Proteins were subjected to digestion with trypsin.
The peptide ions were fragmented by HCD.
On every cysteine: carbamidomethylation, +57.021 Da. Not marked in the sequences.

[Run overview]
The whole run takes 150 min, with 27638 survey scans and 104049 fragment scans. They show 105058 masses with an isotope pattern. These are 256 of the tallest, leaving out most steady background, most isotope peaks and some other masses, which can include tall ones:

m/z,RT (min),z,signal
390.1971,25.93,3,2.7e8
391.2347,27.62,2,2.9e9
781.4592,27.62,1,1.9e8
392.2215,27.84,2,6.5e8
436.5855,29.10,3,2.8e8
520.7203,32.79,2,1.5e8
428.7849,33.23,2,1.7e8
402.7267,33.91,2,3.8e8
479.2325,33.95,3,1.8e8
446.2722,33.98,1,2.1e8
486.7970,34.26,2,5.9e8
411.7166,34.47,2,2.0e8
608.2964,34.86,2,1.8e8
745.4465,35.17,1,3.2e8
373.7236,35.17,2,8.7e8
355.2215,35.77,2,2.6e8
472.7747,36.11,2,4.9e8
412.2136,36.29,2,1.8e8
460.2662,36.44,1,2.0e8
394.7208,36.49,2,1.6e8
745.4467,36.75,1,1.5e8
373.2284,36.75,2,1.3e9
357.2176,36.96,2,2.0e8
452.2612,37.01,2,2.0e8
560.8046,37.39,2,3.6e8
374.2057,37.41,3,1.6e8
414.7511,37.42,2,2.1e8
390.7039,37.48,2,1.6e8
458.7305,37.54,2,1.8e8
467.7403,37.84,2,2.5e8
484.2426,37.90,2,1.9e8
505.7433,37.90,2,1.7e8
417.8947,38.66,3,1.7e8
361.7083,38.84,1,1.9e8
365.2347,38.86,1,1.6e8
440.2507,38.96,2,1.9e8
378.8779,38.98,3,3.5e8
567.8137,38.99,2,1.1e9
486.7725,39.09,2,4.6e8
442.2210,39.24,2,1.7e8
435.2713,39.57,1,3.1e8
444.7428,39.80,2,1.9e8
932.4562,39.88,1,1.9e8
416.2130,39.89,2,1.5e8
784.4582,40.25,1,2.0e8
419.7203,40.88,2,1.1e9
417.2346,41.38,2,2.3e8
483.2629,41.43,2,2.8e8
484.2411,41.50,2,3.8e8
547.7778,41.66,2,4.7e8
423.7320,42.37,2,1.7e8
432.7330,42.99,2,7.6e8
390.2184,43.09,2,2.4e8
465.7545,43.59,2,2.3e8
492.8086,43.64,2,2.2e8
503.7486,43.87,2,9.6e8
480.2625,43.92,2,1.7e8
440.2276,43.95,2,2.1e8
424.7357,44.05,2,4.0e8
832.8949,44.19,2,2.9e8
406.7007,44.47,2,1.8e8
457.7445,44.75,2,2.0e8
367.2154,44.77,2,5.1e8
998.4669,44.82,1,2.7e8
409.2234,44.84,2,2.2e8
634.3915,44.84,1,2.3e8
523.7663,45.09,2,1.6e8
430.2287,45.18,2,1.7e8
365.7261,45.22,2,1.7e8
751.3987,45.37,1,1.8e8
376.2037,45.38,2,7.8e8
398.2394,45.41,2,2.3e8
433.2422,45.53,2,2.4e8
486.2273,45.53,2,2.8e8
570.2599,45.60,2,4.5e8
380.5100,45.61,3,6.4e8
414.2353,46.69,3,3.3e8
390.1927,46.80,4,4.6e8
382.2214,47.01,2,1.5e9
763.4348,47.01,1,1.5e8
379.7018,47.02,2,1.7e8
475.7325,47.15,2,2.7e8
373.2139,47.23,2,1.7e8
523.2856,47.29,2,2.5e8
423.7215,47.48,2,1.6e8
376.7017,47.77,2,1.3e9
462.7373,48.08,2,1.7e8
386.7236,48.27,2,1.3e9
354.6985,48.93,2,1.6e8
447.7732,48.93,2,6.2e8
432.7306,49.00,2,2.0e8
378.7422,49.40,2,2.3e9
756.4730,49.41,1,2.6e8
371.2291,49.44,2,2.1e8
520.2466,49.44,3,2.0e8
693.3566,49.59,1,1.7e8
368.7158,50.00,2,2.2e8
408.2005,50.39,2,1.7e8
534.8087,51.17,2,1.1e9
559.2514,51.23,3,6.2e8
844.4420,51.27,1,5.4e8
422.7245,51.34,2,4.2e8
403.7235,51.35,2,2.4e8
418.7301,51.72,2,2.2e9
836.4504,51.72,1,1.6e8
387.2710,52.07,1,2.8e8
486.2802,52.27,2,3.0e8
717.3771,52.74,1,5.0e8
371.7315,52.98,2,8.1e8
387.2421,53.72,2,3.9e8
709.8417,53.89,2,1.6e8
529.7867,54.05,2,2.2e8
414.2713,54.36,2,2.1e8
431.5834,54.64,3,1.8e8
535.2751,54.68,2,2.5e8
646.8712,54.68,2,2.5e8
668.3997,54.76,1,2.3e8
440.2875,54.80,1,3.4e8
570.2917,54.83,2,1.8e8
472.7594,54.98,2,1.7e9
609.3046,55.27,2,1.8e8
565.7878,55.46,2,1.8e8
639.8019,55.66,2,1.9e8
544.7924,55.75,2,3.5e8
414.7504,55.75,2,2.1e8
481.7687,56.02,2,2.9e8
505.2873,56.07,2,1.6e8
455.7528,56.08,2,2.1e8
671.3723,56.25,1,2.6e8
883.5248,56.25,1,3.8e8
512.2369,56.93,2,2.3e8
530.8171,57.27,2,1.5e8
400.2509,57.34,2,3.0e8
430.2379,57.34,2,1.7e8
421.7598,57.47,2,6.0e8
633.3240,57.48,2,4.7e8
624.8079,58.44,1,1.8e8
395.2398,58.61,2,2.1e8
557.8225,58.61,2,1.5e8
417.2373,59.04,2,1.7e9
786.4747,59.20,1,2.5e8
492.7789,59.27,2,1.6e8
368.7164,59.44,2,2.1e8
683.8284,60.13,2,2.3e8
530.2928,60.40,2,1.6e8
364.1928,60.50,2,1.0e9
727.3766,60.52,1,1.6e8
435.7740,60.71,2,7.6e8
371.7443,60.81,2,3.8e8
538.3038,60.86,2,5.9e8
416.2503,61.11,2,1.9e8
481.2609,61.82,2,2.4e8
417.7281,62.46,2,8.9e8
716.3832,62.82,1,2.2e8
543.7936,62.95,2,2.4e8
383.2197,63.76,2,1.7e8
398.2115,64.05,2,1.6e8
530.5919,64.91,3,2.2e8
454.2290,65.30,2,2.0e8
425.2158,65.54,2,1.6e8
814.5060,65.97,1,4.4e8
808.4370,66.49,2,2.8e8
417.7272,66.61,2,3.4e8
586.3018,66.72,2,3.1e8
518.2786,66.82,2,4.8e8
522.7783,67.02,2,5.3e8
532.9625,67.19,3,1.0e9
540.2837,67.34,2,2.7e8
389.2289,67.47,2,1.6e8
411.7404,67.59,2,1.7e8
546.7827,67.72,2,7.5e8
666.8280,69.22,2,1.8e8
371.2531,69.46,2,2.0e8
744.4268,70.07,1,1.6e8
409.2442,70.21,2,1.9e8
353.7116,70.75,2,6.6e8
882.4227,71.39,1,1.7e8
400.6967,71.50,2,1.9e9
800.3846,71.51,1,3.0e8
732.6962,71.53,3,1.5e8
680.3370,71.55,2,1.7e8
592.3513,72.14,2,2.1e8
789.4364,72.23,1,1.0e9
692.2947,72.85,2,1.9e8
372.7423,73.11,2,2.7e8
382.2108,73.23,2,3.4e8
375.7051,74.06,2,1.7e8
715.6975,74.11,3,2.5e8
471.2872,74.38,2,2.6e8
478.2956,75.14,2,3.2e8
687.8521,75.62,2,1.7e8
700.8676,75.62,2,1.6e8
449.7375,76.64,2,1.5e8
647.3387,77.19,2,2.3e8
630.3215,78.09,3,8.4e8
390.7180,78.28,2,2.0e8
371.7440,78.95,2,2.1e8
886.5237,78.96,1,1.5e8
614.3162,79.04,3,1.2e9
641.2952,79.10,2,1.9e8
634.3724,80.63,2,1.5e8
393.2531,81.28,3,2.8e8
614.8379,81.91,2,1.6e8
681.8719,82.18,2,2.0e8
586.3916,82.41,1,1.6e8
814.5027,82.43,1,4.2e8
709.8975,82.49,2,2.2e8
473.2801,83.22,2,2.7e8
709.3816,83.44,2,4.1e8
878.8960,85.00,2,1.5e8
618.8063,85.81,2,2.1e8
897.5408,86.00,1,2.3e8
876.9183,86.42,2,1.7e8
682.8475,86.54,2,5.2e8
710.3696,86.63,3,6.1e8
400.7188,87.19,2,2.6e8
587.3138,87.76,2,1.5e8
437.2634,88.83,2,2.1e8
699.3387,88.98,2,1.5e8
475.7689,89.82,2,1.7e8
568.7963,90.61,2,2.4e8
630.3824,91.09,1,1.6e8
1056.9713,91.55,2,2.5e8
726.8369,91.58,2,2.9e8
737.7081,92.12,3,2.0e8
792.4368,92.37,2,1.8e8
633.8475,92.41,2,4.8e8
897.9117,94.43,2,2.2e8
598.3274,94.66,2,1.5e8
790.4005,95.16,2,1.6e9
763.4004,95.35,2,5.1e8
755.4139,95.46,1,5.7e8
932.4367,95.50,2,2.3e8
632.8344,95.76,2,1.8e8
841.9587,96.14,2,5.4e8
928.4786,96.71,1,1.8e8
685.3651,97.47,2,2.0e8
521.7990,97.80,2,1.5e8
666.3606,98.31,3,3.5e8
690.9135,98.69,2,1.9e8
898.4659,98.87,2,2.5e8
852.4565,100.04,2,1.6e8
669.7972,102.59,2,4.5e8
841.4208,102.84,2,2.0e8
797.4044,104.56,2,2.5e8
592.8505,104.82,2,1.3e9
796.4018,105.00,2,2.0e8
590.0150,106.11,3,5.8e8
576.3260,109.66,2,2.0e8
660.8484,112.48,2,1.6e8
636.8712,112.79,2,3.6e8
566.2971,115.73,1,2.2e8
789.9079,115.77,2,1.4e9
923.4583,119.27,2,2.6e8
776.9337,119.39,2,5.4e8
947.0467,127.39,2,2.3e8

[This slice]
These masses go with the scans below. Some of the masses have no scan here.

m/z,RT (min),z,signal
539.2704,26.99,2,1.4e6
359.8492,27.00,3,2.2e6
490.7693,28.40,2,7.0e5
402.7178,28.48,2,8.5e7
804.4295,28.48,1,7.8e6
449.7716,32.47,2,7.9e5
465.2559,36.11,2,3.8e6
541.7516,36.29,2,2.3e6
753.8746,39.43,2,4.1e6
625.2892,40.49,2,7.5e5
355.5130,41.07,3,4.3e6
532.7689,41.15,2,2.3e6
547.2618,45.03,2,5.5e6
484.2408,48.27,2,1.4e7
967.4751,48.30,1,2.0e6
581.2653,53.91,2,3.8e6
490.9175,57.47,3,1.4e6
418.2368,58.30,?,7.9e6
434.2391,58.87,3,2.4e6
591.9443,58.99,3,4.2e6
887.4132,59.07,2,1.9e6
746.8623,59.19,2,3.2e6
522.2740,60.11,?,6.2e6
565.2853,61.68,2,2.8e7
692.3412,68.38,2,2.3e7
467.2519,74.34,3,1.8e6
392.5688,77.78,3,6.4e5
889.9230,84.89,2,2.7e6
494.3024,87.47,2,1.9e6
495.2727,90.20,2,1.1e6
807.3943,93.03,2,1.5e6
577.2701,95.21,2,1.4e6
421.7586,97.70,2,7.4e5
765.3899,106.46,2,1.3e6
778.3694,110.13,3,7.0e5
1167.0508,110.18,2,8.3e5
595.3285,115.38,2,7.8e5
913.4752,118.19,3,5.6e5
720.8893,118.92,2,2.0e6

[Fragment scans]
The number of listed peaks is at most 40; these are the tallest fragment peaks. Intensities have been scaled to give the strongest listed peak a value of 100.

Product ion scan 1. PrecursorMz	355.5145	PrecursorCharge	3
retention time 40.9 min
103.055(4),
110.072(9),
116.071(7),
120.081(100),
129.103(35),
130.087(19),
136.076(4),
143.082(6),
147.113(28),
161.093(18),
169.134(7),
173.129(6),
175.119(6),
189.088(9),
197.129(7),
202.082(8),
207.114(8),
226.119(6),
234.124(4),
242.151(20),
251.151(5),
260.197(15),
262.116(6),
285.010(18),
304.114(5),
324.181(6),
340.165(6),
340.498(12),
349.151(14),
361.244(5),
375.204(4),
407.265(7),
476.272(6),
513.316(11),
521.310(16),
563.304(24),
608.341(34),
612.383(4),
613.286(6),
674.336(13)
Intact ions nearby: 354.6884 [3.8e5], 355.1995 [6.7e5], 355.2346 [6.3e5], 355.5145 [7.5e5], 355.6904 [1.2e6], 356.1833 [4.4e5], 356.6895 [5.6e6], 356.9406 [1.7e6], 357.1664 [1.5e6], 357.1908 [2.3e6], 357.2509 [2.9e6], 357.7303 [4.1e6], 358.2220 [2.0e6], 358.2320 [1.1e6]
Match: FDKPDDLSK
ID confidence: 0.90
Lower-ranked matches: none found
Annotation: 120.081 imm. F, 129.103 y(1)-H2O, 130.087 y(1)-NH3, 147.113 y(1), 674.336 y(6)

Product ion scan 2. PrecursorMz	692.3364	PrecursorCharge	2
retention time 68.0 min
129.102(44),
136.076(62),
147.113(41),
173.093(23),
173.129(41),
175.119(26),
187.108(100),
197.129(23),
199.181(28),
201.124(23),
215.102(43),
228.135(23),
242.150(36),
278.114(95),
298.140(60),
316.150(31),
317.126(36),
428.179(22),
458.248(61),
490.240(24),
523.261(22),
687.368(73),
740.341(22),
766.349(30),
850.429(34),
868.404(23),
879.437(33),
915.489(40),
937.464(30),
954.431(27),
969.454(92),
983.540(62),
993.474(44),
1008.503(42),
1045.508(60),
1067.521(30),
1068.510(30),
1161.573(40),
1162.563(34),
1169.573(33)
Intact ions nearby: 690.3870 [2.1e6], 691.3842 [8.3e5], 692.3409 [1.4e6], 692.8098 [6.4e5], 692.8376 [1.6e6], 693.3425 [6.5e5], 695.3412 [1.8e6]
Match: DVTVTQEEFSTK
ID confidence: 0.99
Lower-ranked matches: none found
Annotation: 129.102 y(1)-H2O, 147.113 y(1), 187.108 a(2), 215.102 b(2), 298.140 b(3)-H2O, 316.150 b(3), 740.341 y(6), 868.404 y(7), 969.454 y(8), 1068.510 y(9), 1169.573 y(10)

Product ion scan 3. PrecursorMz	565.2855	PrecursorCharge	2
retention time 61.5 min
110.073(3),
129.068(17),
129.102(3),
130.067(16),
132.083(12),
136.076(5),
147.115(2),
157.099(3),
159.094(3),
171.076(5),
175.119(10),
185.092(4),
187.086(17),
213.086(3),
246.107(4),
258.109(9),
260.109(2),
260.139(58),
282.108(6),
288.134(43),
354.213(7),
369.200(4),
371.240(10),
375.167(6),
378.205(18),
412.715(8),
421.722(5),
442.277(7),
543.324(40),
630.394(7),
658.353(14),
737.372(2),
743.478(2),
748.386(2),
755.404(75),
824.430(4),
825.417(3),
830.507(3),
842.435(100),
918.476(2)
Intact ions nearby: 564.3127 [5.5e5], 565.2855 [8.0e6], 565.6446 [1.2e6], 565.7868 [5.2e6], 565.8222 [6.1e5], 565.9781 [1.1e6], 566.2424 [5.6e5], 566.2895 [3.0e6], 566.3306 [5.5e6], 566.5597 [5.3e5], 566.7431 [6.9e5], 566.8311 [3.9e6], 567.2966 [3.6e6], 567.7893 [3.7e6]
Match: TWSPDTAPVR
ID confidence: 0.99
Lower-ranked matches: none found
Annotation: 159.094 imm. W, 175.119 y(1), 185.092 internal SP, 213.086 internal PD, 260.139 a(2), 288.134 b(2), 354.213 y(3)-NH3, 369.200 y(7)-H2O++, 371.240 y(3), 375.167 b(3), 378.205 y(7)++, 412.715 y(8)-H2O++, 421.722 y(8)++, 442.277 y(4), 543.324 y(5), 658.353 y(6), 755.404 y(7), 824.430 y(8)-H2O, 825.417 y(8)-NH3, 842.435 y(8)

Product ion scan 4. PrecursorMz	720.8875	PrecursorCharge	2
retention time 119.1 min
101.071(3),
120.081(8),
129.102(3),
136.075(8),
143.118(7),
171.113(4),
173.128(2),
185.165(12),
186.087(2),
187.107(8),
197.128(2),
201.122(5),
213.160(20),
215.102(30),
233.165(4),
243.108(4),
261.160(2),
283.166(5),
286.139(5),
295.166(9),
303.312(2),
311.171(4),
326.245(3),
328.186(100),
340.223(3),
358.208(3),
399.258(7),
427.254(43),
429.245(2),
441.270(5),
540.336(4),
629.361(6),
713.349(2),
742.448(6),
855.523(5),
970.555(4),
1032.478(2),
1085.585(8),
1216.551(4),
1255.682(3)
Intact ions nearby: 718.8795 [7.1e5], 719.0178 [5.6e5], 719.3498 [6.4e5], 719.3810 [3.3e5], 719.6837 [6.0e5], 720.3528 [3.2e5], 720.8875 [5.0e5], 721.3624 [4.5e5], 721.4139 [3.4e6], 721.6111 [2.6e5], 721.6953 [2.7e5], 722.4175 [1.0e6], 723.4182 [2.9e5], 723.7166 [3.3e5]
Match: ANGLDDLLSLAGGPK
ID confidence: 0.90
Lower-ranked matches: none found
Annotation: 129.102 y(1)-H2O, 186.087 b(2), 243.108 b(3), 358.208 y(4), 429.245 y(5), 629.361 y(7), 742.448 y(8), 855.523 y(9), 970.555 y(10), 1085.585 y(11), 1255.682 y(13)

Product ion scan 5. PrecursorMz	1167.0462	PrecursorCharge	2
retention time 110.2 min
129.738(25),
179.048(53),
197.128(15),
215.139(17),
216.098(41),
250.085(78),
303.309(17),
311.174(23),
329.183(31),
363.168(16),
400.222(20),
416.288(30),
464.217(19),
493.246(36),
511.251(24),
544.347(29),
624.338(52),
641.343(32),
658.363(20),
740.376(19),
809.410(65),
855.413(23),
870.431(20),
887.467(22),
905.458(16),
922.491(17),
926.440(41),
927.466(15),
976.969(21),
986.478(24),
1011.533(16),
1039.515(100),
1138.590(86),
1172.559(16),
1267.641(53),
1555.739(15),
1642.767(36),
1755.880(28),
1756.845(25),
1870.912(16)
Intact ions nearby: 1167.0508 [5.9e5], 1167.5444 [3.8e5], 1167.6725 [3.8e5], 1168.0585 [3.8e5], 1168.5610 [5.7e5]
Match: FEALAAHDAIVECSGALNTLAC
ID confidence: 0.99
Lower-ranked matches: none found
Annotation: 179.048 y(1), 197.128 internal TL-H2O, 215.139 internal TL, 216.098 internal NT, 250.085 y(2), 311.174 internal LNT-H2O, 329.183 internal LNT, 363.168 y(3), 400.222 internal ALNT, 464.217 y(4), 740.376 b(7), 855.413 b(8), 926.440 b(9), 976.969 b(19)-H2O++, 1011.533 a(10), 1039.515 b(10), 1138.590 b(11), 1267.641 b(12), 1642.767 b(16)

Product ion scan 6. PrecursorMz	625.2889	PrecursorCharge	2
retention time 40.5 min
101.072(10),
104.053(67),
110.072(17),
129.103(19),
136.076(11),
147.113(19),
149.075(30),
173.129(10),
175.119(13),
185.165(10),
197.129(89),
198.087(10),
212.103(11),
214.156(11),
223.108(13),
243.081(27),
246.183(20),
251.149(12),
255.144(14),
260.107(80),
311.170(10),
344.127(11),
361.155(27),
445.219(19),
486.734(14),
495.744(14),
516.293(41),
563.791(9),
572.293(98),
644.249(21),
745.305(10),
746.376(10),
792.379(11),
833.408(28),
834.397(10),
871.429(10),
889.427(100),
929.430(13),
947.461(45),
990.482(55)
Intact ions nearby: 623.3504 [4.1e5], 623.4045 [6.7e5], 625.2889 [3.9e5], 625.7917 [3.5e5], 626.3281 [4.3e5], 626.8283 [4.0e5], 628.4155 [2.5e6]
Match: MQTPSENTDVK
ID confidence: 0.99
Lower-ranked matches: none found
Annotation: 101.072 imm. Q, 104.053 imm. M, 129.103 y(1)-H2O, 147.113 y(1), 243.081 b(2)-NH3, 246.183 y(2), 260.107 b(2), 344.127 b(3)-NH3, 361.155 b(3), 445.219 y(8)++, 486.734 y(9)-H2O++, 495.744 y(9)++, 792.379 y(7), 871.429 y(8)-H2O, 889.427 y(8), 990.482 y(9)

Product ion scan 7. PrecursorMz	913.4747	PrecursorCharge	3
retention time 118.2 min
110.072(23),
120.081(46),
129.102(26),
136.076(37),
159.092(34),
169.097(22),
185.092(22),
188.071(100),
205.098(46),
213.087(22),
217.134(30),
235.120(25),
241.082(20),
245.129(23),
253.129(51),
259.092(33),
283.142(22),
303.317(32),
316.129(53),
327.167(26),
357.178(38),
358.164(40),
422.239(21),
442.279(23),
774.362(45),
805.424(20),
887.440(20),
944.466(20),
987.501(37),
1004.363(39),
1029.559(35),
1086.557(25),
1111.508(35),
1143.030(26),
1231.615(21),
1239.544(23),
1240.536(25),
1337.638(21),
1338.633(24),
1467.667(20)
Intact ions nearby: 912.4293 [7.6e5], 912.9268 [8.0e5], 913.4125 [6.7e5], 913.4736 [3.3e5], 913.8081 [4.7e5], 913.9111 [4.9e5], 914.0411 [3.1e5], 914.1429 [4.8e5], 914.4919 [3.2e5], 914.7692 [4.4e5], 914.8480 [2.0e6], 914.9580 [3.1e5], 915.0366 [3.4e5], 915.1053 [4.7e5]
Match: WGVNVQTLSGSPANLQVYQAIMKPH
ID confidence: 0.60
Lower-ranked matches: none found
Annotation: 110.072 imm. H, 136.076 imm. Y, 159.092 imm. W, 235.120 y(2)-H2O, 253.129 y(2), 805.424 y(14)++, 987.501 y(8), 1086.557 y(9)

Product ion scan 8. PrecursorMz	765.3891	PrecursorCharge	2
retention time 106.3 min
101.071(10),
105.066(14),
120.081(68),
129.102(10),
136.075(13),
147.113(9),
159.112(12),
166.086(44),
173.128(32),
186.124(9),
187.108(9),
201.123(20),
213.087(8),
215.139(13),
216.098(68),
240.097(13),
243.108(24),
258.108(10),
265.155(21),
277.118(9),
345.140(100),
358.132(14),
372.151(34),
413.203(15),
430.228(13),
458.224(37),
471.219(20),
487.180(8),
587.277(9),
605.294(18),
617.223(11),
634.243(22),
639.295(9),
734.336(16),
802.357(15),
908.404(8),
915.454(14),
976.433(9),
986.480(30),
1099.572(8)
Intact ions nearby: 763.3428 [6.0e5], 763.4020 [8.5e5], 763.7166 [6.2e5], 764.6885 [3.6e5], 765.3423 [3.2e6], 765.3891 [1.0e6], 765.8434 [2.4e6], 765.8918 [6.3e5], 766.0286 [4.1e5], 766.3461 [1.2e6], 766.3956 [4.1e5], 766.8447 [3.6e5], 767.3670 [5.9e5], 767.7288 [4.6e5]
Match: SLETIALYSEEFK
ID confidence: 0.99
Lower-ranked matches: none found
Annotation: 120.081 imm. F, 129.102 y(1)-H2O, 136.075 imm. Y, 147.113 y(1), 173.128 a(2), 201.123 b(2), 413.203 b(4)-H2O, 458.224 y(7)++, 639.295 y(5), 802.357 y(6), 915.454 y(7), 986.480 y(8), 1099.572 y(9)

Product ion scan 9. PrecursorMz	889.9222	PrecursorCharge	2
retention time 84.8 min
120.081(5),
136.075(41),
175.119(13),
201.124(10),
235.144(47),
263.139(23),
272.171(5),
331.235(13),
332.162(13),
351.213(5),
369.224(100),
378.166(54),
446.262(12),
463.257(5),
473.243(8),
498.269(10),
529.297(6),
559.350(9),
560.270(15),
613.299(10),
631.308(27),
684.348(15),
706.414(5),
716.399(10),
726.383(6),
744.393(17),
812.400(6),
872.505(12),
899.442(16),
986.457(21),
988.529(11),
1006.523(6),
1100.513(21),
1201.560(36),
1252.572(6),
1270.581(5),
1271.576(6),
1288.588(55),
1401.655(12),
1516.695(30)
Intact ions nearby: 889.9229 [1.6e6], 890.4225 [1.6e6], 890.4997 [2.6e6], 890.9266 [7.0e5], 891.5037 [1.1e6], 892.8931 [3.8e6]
Match: YVDLSTNSSQWEPPR
ID confidence: 0.99
Lower-ranked matches: none found
Annotation: 136.075 imm. Y, 175.119 y(1), 201.124 internal LS, 235.144 a(2), 263.139 b(2), 272.171 y(2), 351.213 y(3)-H2O, 369.224 y(3), 378.166 b(3), 473.243 b(4)-H2O, 498.269 y(4), 560.270 b(5)-H2O, 684.348 y(5), 812.400 y(6), 899.442 y(7), 986.457 y(8), 1100.513 y(9), 1201.560 y(10), 1270.581 y(11)-H2O, 1271.576 y(11)-NH3, 1288.588 y(11), 1401.655 y(12), 1516.695 y(13)

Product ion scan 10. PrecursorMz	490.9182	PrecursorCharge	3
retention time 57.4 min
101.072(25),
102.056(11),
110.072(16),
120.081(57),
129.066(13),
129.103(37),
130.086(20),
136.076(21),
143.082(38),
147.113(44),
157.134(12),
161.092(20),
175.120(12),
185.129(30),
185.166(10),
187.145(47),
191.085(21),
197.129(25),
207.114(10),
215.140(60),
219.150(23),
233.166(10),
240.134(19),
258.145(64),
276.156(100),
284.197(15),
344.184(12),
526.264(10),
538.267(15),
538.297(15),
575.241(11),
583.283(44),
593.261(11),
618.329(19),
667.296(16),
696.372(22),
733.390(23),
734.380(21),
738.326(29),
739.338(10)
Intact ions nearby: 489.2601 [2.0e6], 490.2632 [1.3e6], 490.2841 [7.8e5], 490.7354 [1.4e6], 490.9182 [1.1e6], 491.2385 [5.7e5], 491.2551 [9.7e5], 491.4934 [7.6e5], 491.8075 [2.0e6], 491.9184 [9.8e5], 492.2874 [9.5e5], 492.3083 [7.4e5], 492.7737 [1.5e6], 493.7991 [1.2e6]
Match: SMQAIDHVVNSAAK
ID confidence: 0.60
Lower-ranked matches: IEQGEEPWILEK (confidence 0.05)
Annotation, taking the likeliest candidate: 101.072 imm. Q, 110.072 imm. H, 129.103 y(1)-H2O, 130.086 y(1)-NH3, 147.113 y(1), 191.085 a(2), 618.329 y(12)-NH3++

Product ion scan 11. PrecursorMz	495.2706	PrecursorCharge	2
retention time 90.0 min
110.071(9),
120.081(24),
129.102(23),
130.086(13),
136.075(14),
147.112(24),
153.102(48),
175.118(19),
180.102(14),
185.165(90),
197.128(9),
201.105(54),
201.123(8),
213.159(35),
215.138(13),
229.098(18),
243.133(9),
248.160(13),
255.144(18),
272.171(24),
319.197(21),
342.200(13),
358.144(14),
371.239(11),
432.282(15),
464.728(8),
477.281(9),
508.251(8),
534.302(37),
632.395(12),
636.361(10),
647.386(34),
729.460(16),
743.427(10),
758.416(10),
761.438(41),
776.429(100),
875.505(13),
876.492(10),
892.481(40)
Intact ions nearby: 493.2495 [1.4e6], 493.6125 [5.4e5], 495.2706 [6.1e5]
Match: PMETVIATK
ID confidence: 0.65
Lower-ranked matches: PMETVLATK (confidence 0.30)
Annotation, taking the likeliest candidate: 129.102 y(1)-H2O, 130.086 y(1)-NH3, 147.112 y(1), 201.105 a(2), 229.098 b(2), 248.160 y(2), 319.197 y(3), 358.144 b(3), 432.282 y(4), 632.395 y(6), 743.427 y(7)-H2O, 761.438 y(7), 892.481 y(8)

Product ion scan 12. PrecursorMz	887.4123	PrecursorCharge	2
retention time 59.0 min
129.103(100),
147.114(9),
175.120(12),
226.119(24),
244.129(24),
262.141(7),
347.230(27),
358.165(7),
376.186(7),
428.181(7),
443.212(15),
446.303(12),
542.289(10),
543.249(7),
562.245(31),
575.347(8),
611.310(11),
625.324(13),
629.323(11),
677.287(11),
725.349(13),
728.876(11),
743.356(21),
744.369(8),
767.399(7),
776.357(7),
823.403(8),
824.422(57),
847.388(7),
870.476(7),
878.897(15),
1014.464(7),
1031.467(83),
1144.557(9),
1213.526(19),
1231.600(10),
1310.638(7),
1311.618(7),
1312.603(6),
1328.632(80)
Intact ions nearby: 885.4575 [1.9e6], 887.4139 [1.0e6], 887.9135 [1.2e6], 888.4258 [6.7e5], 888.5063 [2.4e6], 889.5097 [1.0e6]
Match: DSDKPSLPSAVDGENDK
ID confidence: 0.99
Lower-ranked matches: none found
Annotation: 129.103 y(1)-H2O, 147.114 y(1), 244.129 y(2)-H2O, 262.141 y(2), 376.186 y(3), 428.181 b(4)-H2O, 543.249 b(5), 562.245 y(5), 677.287 y(6), 725.349 b(7)-H2O, 728.876 y(14)++, 743.356 b(7), 776.357 y(7), 823.403 b(8)-NH3, 847.388 y(8), 878.897 p-NH3++, 1014.464 y(10)-NH3, 1031.467 y(10), 1144.557 y(11), 1231.600 y(12), 1310.638 y(13)-H2O, 1311.618 y(13)-NH3, 1328.632 y(13)

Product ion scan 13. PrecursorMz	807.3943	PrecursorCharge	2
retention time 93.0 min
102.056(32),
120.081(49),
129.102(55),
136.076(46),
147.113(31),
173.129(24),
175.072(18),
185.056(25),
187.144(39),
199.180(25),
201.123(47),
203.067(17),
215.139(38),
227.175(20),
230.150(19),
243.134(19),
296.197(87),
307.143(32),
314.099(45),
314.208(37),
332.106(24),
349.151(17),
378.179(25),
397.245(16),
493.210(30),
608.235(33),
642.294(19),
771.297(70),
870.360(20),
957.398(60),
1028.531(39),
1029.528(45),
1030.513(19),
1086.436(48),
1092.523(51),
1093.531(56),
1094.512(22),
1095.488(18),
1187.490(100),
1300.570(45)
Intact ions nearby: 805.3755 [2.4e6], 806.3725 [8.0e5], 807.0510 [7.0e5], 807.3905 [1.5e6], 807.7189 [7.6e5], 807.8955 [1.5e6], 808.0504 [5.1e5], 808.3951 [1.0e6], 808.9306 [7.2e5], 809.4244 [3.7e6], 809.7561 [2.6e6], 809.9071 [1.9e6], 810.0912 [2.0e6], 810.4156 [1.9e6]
Match: LSILTESVYDDACK
ID confidence: 0.99
Lower-ranked matches: none found
Annotation: 102.056 imm. E, 129.102 y(1)-H2O, 136.076 imm. Y, 147.113 y(1), 173.129 a(2), 187.144 internal LT-CO, 199.180 internal IL-CO, 201.123 b(2), 215.139 internal LT, 227.175 internal IL, 296.197 b(3)-H2O, 307.143 y(2), 314.208 b(3), 378.179 y(3), 493.210 y(4), 608.235 y(5), 771.297 y(6), 870.360 y(7), 957.398 y(8), 1086.436 y(9), 1187.490 y(10), 1300.570 y(11)

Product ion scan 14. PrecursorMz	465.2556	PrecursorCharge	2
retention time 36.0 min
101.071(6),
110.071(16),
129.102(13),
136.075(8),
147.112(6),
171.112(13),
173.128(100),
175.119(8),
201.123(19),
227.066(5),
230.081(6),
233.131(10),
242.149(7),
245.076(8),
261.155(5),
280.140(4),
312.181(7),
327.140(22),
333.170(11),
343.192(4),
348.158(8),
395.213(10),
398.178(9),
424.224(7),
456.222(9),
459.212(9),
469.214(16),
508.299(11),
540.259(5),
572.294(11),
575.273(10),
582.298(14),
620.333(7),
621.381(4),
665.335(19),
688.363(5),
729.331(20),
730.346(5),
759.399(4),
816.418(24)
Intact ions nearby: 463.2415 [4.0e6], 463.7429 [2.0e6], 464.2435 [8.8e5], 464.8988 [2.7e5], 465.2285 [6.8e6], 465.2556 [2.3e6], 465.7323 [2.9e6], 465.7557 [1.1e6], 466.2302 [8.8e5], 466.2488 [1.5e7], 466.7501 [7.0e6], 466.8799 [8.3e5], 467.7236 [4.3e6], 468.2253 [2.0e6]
Match: IGAINAENK
ID confidence: 0.90
Lower-ranked matches: none found
Annotation: 129.102 y(1)-H2O, 147.112 y(1), 171.112 b(2), 242.149 b(3), 261.155 y(2), 575.273 y(5), 688.363 y(6), 759.399 y(7), 816.418 y(8)

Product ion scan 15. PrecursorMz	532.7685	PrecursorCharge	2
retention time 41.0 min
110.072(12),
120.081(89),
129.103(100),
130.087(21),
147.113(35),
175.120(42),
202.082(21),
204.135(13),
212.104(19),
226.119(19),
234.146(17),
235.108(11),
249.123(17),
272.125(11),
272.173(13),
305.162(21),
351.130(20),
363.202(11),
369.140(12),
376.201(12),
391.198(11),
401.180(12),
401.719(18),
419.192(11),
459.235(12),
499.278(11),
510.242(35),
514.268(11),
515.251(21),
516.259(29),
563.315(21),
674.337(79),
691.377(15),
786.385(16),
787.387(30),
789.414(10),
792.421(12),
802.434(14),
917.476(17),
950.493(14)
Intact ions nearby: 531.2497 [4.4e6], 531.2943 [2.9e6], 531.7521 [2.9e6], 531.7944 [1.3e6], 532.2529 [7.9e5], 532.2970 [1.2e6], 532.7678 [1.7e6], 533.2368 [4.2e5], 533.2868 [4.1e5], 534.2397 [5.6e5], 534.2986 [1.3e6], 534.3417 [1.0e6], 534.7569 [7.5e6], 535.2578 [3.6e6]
Match: FDKPDDLSK
ID confidence: 0.99
Lower-ranked matches: none found
Annotation: 120.081 imm. F, 129.103 y(1)-H2O, 130.087 y(1)-NH3, 147.113 y(1), 234.146 y(2), 235.108 a(2), 363.202 a(3), 391.198 b(3), 401.719 y(7)++, 459.235 y(8)++, 674.337 y(6), 802.434 y(7)
Likely interfering peptide: LGTTQSISTR, 2+, precursor 532.29. Ions: 175.120 y(1), 563.315 y(5), 691.377 y(6), 792.421 y(7), 950.493 y(9)

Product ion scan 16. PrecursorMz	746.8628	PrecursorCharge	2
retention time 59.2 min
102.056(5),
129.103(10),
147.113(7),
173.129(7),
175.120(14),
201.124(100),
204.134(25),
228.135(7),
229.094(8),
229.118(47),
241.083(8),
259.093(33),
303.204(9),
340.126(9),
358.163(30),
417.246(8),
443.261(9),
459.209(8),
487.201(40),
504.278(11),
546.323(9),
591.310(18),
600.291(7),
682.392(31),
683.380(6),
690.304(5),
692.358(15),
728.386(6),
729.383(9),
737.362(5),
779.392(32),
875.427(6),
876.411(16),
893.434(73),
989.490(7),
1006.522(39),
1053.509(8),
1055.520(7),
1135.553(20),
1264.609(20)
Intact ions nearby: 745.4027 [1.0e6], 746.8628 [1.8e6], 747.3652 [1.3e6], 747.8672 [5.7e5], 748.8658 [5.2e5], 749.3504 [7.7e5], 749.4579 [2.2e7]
Match: DIEEINSTSSNVGK
ID confidence: 0.99
Lower-ranked matches: none found
Annotation: 102.056 imm. E, 129.103 y(1)-H2O, 147.113 y(1), 201.124 a(2), 204.134 y(2), 228.135 internal IN, 229.118 b(2), 241.083 internal EE-H2O, 259.093 internal EE, 303.204 y(3), 358.163 b(3), 417.246 y(4), 459.209 a(4), 487.201 b(4), 504.278 y(5), 591.310 y(6), 600.291 b(5), 692.358 y(7), 779.392 y(8), 875.427 y(9)-H2O, 876.411 y(9)-NH3, 893.434 y(9), 989.490 y(10)-NH3, 1006.522 y(10), 1135.553 y(11), 1264.609 y(12)

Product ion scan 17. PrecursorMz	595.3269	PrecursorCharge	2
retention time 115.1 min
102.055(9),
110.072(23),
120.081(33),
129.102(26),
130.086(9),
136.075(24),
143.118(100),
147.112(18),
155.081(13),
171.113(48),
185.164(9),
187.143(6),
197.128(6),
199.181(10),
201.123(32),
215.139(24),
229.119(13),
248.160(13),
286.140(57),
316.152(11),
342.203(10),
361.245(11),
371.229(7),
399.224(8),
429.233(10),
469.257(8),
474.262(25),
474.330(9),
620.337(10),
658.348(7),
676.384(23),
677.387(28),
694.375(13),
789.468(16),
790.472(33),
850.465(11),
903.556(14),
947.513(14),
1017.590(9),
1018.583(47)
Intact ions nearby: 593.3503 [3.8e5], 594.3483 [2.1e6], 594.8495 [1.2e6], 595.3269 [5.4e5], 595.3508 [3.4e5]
Match: no confident match

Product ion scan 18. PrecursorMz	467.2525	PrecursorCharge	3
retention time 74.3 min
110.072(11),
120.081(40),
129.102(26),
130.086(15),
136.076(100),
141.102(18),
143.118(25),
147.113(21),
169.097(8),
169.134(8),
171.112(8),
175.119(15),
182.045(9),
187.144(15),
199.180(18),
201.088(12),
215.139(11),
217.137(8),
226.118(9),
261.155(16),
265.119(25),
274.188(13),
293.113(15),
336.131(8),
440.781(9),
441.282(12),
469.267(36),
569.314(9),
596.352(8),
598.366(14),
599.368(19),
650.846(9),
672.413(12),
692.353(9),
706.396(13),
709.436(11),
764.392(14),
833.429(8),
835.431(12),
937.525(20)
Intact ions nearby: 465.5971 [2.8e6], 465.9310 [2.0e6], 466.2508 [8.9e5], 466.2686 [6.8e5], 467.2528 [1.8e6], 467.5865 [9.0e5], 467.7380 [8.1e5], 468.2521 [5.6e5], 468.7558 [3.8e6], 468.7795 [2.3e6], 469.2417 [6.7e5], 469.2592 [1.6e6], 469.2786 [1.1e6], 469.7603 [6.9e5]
Match: YEAVPMLHNVVK
ID confidence: 0.90
Lower-ranked matches: none found
Annotation: 110.072 imm. H, 129.102 y(1)-H2O, 130.086 y(1)-NH3, 136.076 imm. Y, 147.113 y(1), 265.119 a(2), 293.113 b(2), 441.282 y(4)-H2O, 469.267 y(8)++, 596.352 y(5), 692.353 internal PMLHNV, 709.436 y(6), 937.525 y(8)

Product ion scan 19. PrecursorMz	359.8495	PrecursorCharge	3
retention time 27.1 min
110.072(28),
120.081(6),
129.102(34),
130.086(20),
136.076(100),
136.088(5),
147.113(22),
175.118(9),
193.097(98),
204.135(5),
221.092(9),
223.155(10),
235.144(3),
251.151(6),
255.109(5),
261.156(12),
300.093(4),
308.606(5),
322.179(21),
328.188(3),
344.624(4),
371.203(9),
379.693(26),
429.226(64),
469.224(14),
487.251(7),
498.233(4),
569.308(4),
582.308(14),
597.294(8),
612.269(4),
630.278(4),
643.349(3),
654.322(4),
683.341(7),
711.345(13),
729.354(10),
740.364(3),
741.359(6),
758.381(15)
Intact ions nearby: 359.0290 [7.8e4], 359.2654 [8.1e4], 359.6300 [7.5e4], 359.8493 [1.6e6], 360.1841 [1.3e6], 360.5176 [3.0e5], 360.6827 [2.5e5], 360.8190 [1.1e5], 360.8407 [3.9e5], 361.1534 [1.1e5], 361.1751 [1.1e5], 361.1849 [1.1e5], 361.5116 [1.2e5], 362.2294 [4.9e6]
Match: GYVDRPEGGK
ID confidence: 0.99
Lower-ranked matches: none found
Annotation: 129.102 y(1)-H2O, 130.086 y(1)-NH3, 136.076 imm. Y, 147.113 y(1), 193.097 a(2), 204.135 y(2), 221.092 b(2), 261.156 y(3), 322.179 y(6)++, 371.203 internal VDR, 379.693 y(7)++, 429.226 y(8)++, 487.251 y(5), 498.233 internal DRPE, 643.349 y(6), 740.364 y(7)-H2O, 741.359 y(7)-NH3, 758.381 y(7)

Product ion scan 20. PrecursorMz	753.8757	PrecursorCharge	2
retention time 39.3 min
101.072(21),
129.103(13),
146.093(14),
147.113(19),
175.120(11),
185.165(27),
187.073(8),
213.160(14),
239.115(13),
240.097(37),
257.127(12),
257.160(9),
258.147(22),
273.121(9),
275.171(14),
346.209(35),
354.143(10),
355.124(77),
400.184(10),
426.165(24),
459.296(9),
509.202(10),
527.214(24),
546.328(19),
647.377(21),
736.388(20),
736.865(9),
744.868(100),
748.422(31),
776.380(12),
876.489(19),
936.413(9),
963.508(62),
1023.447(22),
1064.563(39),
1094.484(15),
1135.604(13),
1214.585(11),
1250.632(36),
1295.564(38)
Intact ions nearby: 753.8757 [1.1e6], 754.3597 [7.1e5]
Match: QQDATSQTTSLAQK
ID confidence: 0.99
Lower-ranked matches: none found
Annotation: 101.072 a(1), 129.103 y(1)-H2O, 147.113 y(1), 187.073 internal DA, 239.115 b(2)-H2O, 240.097 b(2)-NH3, 257.127 b(2), 258.147 y(2)-NH3, 275.171 y(2), 346.209 y(3), 354.143 b(3)-H2O, 355.124 b(3)-NH3, 426.165 b(4)-NH3, 459.296 y(4), 527.214 b(5)-NH3, 546.328 y(5), 647.377 y(6), 744.868 p-H2O++, 748.422 y(7), 876.489 y(8), 963.508 y(9), 1064.563 y(10), 1135.604 y(11), 1214.585 b(12)-H2O, 1250.632 y(12)

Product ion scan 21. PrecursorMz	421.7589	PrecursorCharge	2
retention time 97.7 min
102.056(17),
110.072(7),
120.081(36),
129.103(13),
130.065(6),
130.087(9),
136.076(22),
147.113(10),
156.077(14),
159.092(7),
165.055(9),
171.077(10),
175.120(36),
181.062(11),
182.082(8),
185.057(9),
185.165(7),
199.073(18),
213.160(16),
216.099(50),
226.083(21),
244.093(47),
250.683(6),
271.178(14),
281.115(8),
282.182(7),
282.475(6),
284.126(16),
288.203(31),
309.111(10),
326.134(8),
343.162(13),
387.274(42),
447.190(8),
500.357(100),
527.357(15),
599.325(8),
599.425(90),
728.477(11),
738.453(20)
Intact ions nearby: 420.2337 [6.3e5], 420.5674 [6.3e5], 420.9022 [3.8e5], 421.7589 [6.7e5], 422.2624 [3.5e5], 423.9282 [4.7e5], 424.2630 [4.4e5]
Match: NEVLVLR
ID confidence: 0.99
Lower-ranked matches: none found
Annotation: 102.056 imm. E, 175.120 y(1), 185.165 internal VL-CO, 213.160 internal VL, 216.099 a(2), 226.083 b(2)-H2O, 244.093 b(2), 250.683 y(4)++, 271.178 y(2)-NH3, 288.203 y(2), 326.134 b(3)-NH3, 343.162 b(3), 387.274 y(3), 500.357 y(4), 599.425 y(5)

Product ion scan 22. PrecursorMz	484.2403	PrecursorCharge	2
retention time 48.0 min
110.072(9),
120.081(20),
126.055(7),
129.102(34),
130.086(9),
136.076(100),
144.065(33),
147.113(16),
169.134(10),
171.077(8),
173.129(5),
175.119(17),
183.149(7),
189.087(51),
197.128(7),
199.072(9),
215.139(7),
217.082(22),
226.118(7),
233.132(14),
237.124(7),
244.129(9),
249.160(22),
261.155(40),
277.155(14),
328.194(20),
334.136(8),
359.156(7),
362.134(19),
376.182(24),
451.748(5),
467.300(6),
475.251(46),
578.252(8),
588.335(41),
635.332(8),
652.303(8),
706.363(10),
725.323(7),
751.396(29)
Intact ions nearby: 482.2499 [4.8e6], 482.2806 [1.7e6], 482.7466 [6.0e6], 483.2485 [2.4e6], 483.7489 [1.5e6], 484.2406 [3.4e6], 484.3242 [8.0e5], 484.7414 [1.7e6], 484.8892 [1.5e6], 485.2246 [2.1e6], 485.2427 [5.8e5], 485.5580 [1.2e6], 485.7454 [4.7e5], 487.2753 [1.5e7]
Match: DTYIVDNK
ID confidence: 0.99
Lower-ranked matches: none found
Annotation: 129.102 y(1)-H2O, 130.086 y(1)-NH3, 136.076 imm. Y, 147.113 y(1), 189.087 a(2), 199.072 b(2)-H2O, 217.082 b(2), 244.129 y(2)-NH3, 249.160 internal YI-CO, 261.155 y(2), 277.155 internal YI, 359.156 y(3)-NH3, 362.134 b(3)-H2O, 376.182 y(3), 475.251 y(4), 588.335 y(5), 751.396 y(6)

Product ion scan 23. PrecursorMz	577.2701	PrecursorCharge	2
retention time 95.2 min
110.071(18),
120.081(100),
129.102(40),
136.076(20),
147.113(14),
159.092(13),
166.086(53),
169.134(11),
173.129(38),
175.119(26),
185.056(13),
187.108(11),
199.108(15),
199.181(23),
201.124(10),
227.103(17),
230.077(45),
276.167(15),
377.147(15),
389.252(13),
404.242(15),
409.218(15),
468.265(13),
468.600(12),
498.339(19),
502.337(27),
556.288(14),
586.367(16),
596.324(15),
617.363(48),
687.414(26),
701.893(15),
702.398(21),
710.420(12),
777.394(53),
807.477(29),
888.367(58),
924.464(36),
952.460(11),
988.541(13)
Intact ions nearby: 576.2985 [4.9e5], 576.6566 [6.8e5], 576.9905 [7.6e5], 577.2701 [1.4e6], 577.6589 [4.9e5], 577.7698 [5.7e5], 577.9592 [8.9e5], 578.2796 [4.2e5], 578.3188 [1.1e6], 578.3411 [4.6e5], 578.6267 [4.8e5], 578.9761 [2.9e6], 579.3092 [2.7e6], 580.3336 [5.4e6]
Match: DNFCDLLTR
ID confidence: 0.99
Lower-ranked matches: none found
Annotation: 120.081 imm. F, 175.119 y(1), 230.077 b(2), 276.167 y(2), 377.147 b(3), 389.252 y(3), 502.337 y(4), 617.363 y(5), 777.394 y(6), 924.464 y(7)

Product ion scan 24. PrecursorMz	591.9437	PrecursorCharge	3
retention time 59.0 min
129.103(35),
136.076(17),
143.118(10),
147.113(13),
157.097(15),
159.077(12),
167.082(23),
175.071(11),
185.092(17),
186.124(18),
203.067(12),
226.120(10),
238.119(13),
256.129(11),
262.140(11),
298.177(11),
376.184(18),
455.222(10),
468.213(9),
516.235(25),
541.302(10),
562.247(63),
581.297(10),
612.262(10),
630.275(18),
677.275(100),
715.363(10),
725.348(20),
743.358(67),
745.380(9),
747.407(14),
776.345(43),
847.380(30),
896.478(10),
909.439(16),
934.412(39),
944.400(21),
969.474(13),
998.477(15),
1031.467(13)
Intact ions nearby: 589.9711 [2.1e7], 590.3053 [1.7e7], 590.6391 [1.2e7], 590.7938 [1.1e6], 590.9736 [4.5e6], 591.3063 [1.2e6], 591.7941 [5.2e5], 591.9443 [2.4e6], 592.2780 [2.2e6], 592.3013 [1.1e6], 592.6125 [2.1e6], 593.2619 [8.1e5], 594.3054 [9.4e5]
Same neutral mass as scan 12, in a different charge state and at about the same time. The peaks in common include that scan's y(1), y(2), y(3), y(5), y(6), y(7), y(8) and y(10).
Match: DSDKPSLPSAVDGENDK
ID confidence: 0.99
Lower-ranked matches: none found
Annotation: 129.103 y(1)-H2O, 147.113 y(1), 157.097 internal PS-CO, 159.077 internal SA, 167.082 internal PS-H2O, 175.071 a(2), 185.092 internal PS, 203.067 b(2), 238.119 internal PSA-H2O, 256.129 internal PSA, 262.140 y(2), 298.177 internal PSL, 376.184 y(3), 455.222 b(9)-H2O++, 516.235 y(10)++, 562.247 y(5), 612.262 b(6)-H2O, 630.275 b(6), 677.275 y(6), 715.363 a(7), 725.348 b(7)-H2O, 743.358 b(7), 776.345 y(7), 847.380 y(8), 909.439 b(9)-H2O, 934.412 y(9), 998.477 b(10), 1031.467 y(10)

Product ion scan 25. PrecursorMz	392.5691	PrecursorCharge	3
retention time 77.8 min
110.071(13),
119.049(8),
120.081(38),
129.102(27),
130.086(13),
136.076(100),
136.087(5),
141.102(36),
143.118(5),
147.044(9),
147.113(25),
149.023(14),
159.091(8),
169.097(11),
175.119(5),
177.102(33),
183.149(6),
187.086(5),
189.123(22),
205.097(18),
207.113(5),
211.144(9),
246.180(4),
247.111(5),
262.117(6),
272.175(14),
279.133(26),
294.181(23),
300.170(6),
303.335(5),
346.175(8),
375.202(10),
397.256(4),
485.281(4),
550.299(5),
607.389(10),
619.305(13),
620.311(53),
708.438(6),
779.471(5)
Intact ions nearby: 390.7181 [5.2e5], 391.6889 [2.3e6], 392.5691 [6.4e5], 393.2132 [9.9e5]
Match: IWPATPIHIK
ID confidence: 0.95
Lower-ranked matches: none found
Annotation: 110.071 imm. H, 129.102 y(1)-H2O, 130.086 y(1)-NH3, 147.113 y(1), 159.091 imm. W, 272.175 a(2), 300.170 b(2), 397.256 y(3), 607.389 y(5), 708.438 y(6), 779.471 y(7)

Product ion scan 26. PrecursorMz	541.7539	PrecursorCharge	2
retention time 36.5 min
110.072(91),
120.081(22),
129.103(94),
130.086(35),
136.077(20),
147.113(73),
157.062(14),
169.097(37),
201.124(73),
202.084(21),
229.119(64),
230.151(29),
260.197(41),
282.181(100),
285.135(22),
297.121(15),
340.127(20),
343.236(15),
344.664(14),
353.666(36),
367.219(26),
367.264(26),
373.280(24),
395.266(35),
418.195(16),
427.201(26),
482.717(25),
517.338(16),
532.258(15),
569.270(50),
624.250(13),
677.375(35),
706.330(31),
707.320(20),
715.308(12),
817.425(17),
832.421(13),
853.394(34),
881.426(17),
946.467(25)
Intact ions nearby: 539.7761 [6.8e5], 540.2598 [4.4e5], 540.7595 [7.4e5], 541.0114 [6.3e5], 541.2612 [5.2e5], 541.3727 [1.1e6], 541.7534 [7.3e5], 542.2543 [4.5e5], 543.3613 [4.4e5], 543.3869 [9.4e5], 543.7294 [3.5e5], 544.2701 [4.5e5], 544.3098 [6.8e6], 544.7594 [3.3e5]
Match: SNGM(ox)CGSIIK
ID confidence: 0.99
Lower-ranked matches: none found
Annotation: 129.103 y(1)-H2O, 130.086 y(1)-NH3, 147.113 y(1), 202.084 b(2), 260.197 y(2), 373.280 y(3), 517.338 y(5), 677.375 y(6), 817.425 y(8)-CH4SO, 881.426 y(8)

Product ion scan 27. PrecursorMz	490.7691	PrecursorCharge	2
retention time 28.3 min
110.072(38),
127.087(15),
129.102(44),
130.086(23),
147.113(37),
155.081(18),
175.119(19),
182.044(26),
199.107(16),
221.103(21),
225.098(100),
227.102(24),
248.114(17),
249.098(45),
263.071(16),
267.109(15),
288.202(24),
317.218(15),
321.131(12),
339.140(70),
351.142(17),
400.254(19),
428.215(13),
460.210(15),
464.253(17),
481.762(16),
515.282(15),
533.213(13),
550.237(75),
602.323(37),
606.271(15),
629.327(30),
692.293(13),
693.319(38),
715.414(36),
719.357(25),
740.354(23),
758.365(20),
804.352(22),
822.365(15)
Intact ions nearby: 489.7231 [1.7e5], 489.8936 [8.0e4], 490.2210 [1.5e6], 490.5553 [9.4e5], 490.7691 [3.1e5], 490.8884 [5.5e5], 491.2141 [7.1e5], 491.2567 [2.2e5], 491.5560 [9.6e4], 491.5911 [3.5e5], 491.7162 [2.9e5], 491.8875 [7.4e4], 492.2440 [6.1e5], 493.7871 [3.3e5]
Match: QHIAENIR
ID confidence: 0.98
Lower-ranked matches: none found
Annotation: 110.072 imm. H, 175.119 y(1), 248.114 b(2)-H2O, 249.098 b(2)-NH3, 288.202 y(2), 428.215 internal IAEN, 481.762 p-H2O++, 602.323 y(5), 693.319 b(6), 715.414 y(6)

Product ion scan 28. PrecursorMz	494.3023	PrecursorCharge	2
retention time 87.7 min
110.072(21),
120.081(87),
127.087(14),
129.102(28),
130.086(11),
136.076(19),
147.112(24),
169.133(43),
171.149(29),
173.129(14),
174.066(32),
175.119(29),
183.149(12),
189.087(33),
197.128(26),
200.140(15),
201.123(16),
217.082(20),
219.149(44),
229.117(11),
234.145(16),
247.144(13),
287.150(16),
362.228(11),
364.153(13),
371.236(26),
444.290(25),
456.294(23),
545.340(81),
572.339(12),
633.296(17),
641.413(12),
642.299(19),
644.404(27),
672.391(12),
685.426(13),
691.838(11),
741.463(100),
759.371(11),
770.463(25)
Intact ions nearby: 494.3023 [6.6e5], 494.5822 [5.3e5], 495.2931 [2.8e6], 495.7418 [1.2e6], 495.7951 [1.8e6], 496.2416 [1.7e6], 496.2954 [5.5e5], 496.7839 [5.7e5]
Match: VFPVTGLVR
ID confidence: 0.99
Lower-ranked matches: none found
Annotation: 120.081 imm. F, 169.133 internal PV-CO, 173.129 internal VT-CO, 175.119 y(1), 197.128 internal PV, 201.123 internal VT, 219.149 a(2), 247.144 b(2), 362.228 y(7)-H2O++, 371.236 y(7)++, 444.290 y(4), 545.340 y(5), 644.404 y(6), 741.463 y(7)

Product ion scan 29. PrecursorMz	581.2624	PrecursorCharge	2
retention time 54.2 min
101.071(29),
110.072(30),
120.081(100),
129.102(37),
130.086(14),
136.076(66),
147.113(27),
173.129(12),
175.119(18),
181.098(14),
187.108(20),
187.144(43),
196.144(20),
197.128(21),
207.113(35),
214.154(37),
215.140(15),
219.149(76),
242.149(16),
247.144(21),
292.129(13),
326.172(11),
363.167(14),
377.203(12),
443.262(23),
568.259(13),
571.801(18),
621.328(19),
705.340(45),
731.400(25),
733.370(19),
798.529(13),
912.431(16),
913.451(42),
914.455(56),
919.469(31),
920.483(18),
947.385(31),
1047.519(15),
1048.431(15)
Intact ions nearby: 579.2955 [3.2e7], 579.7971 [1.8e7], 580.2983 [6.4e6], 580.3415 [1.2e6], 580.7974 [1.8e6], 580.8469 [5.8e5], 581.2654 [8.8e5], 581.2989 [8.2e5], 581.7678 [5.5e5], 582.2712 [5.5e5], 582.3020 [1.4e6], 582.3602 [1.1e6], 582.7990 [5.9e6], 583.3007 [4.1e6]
Match: ITSEYCNFK
ID confidence: 0.95
Lower-ranked matches: none found
Annotation: 120.081 imm. F, 129.102 y(1)-H2O, 130.086 y(1)-NH3, 136.076 imm. Y, 147.113 y(1), 187.144 a(2), 197.128 b(2)-H2O, 215.140 b(2), 568.259 y(4), 947.385 y(7), 1048.431 y(8)

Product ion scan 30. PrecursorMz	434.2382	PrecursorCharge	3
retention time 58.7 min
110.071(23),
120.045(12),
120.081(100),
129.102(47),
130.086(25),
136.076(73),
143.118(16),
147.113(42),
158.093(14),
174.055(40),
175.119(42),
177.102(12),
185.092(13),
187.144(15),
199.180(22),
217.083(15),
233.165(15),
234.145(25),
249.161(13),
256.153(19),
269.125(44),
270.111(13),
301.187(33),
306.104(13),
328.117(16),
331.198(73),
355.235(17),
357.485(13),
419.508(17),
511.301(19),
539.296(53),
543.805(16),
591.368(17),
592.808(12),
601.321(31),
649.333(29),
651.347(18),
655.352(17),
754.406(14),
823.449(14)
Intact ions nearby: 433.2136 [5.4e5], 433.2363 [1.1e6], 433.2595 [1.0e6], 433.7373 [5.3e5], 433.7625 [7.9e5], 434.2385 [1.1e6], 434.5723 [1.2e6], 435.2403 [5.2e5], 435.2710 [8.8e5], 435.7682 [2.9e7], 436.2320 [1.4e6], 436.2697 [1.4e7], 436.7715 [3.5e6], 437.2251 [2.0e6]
Match: VDRPALGNFPSK
ID confidence: 0.99
Lower-ranked matches: none found
Annotation: 120.081 imm. F, 129.102 y(1)-H2O, 130.086 y(1)-NH3, 147.113 y(1), 177.102 b(3)-H2O++, 185.092 internal PS, 234.145 y(2), 331.198 y(3), 511.301 a(5), 539.296 b(5), 543.805 y(10)++, 592.808 y(11)-NH3++, 601.321 y(11)++, 649.333 y(6), 823.449 b(8)

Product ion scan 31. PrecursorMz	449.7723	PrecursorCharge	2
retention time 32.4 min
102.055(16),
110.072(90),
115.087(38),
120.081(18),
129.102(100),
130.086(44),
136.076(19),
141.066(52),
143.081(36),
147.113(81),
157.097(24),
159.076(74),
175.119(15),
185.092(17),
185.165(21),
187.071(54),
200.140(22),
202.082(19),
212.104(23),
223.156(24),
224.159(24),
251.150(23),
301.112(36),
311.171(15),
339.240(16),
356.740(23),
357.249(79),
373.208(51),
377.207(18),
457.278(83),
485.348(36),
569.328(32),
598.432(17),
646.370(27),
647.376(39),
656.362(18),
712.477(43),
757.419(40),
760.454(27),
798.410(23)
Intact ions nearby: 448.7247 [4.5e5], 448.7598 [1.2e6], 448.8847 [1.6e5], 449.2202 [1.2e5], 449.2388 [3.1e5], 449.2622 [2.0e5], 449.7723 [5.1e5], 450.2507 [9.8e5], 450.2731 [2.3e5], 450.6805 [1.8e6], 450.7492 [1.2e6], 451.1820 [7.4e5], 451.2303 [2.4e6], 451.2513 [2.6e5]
Match: GENIKPLK
ID confidence: 0.99
Lower-ranked matches: none found
Annotation: 102.055 imm. E, 129.102 y(1)-H2O, 130.086 y(1)-NH3, 147.113 y(1), 159.076 a(2), 187.071 b(2), 301.112 b(3), 311.171 b(6)-H2O++, 339.240 y(3)-H2O, 356.740 y(6)++, 357.249 y(3), 485.348 y(4), 598.432 y(5), 712.477 y(6)

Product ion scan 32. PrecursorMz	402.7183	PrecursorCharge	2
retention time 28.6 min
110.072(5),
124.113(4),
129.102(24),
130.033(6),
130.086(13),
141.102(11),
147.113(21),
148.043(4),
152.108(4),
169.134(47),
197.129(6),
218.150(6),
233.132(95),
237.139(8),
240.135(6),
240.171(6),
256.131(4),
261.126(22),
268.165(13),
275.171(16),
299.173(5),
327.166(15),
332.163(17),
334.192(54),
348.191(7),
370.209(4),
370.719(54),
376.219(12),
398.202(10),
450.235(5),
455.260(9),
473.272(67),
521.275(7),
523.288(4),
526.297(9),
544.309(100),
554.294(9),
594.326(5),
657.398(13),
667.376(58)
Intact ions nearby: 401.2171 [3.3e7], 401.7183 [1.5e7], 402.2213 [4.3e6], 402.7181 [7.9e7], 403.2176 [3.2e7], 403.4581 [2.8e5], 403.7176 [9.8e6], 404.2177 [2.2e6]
Match: M(ox)IAPTGAK
ID confidence: 0.99
Lower-ranked matches: none found
Annotation: 129.102 y(1)-H2O, 130.086 y(1)-NH3, 147.113 y(1), 197.129 b(2)-CH4SO, 218.150 y(2), 233.132 a(2), 237.139 y(5)++, 256.131 internal PTG, 261.126 b(2), 268.165 b(3)-CH4SO, 275.171 y(3), 327.166 internal APTG, 332.163 b(3), 370.719 p-CH4SO++, 376.219 y(4), 455.260 y(5)-H2O, 473.272 y(5), 523.288 b(6)-CH4SO, 526.297 y(6)-H2O, 544.309 y(6), 594.326 b(7)-CH4SO, 657.398 y(7)

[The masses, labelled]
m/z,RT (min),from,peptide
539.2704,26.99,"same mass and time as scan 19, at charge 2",GYVDRPEGGK
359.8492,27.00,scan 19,GYVDRPEGGK
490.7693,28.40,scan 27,QHIAENIR
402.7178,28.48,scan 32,M(ox)IAPTGAK
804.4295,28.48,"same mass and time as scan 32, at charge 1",M(ox)IAPTGAK
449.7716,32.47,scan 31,GENIKPLK
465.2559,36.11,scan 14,IGAINAENK
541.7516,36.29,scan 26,SNGM(ox)CGSIIK
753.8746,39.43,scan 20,QQDATSQTTSLAQK
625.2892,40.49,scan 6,MQTPSENTDVK
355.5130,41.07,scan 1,FDKPDDLSK
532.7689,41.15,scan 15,FDKPDDLSK
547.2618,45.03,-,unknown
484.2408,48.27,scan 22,DTYIVDNK
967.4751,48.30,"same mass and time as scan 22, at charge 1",DTYIVDNK
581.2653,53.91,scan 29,ITSEYCNFK
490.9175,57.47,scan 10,SMQAIDHVVNSAAK (uncertain)
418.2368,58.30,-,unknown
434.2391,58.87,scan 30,VDRPALGNFPSK
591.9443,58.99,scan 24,DSDKPSLPSAVDGENDK
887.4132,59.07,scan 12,DSDKPSLPSAVDGENDK
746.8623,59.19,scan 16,DIEEINSTSSNVGK
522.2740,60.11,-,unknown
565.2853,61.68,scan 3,TWSPDTAPVR
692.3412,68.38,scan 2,DVTVTQEEFSTK
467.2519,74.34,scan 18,YEAVPMLHNVVK
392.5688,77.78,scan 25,IWPATPIHIK
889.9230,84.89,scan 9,YVDLSTNSSQWEPPR
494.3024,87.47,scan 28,VFPVTGLVR
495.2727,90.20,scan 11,PMETVIATK (I or L uncertain)
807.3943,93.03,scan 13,LSILTESVYDDACK
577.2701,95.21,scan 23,DNFCDLLTR
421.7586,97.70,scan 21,NEVLVLR
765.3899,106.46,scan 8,SLETIALYSEEFK
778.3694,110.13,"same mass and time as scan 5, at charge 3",FEALAAHDAIVECSGALNTLAC
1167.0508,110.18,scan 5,FEALAAHDAIVECSGALNTLAC
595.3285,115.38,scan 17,unknown
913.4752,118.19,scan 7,WGVNVQTLSGSPANLQVYQAIMKPH (uncertain)
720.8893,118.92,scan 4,ANGLDDLLSLAGGPK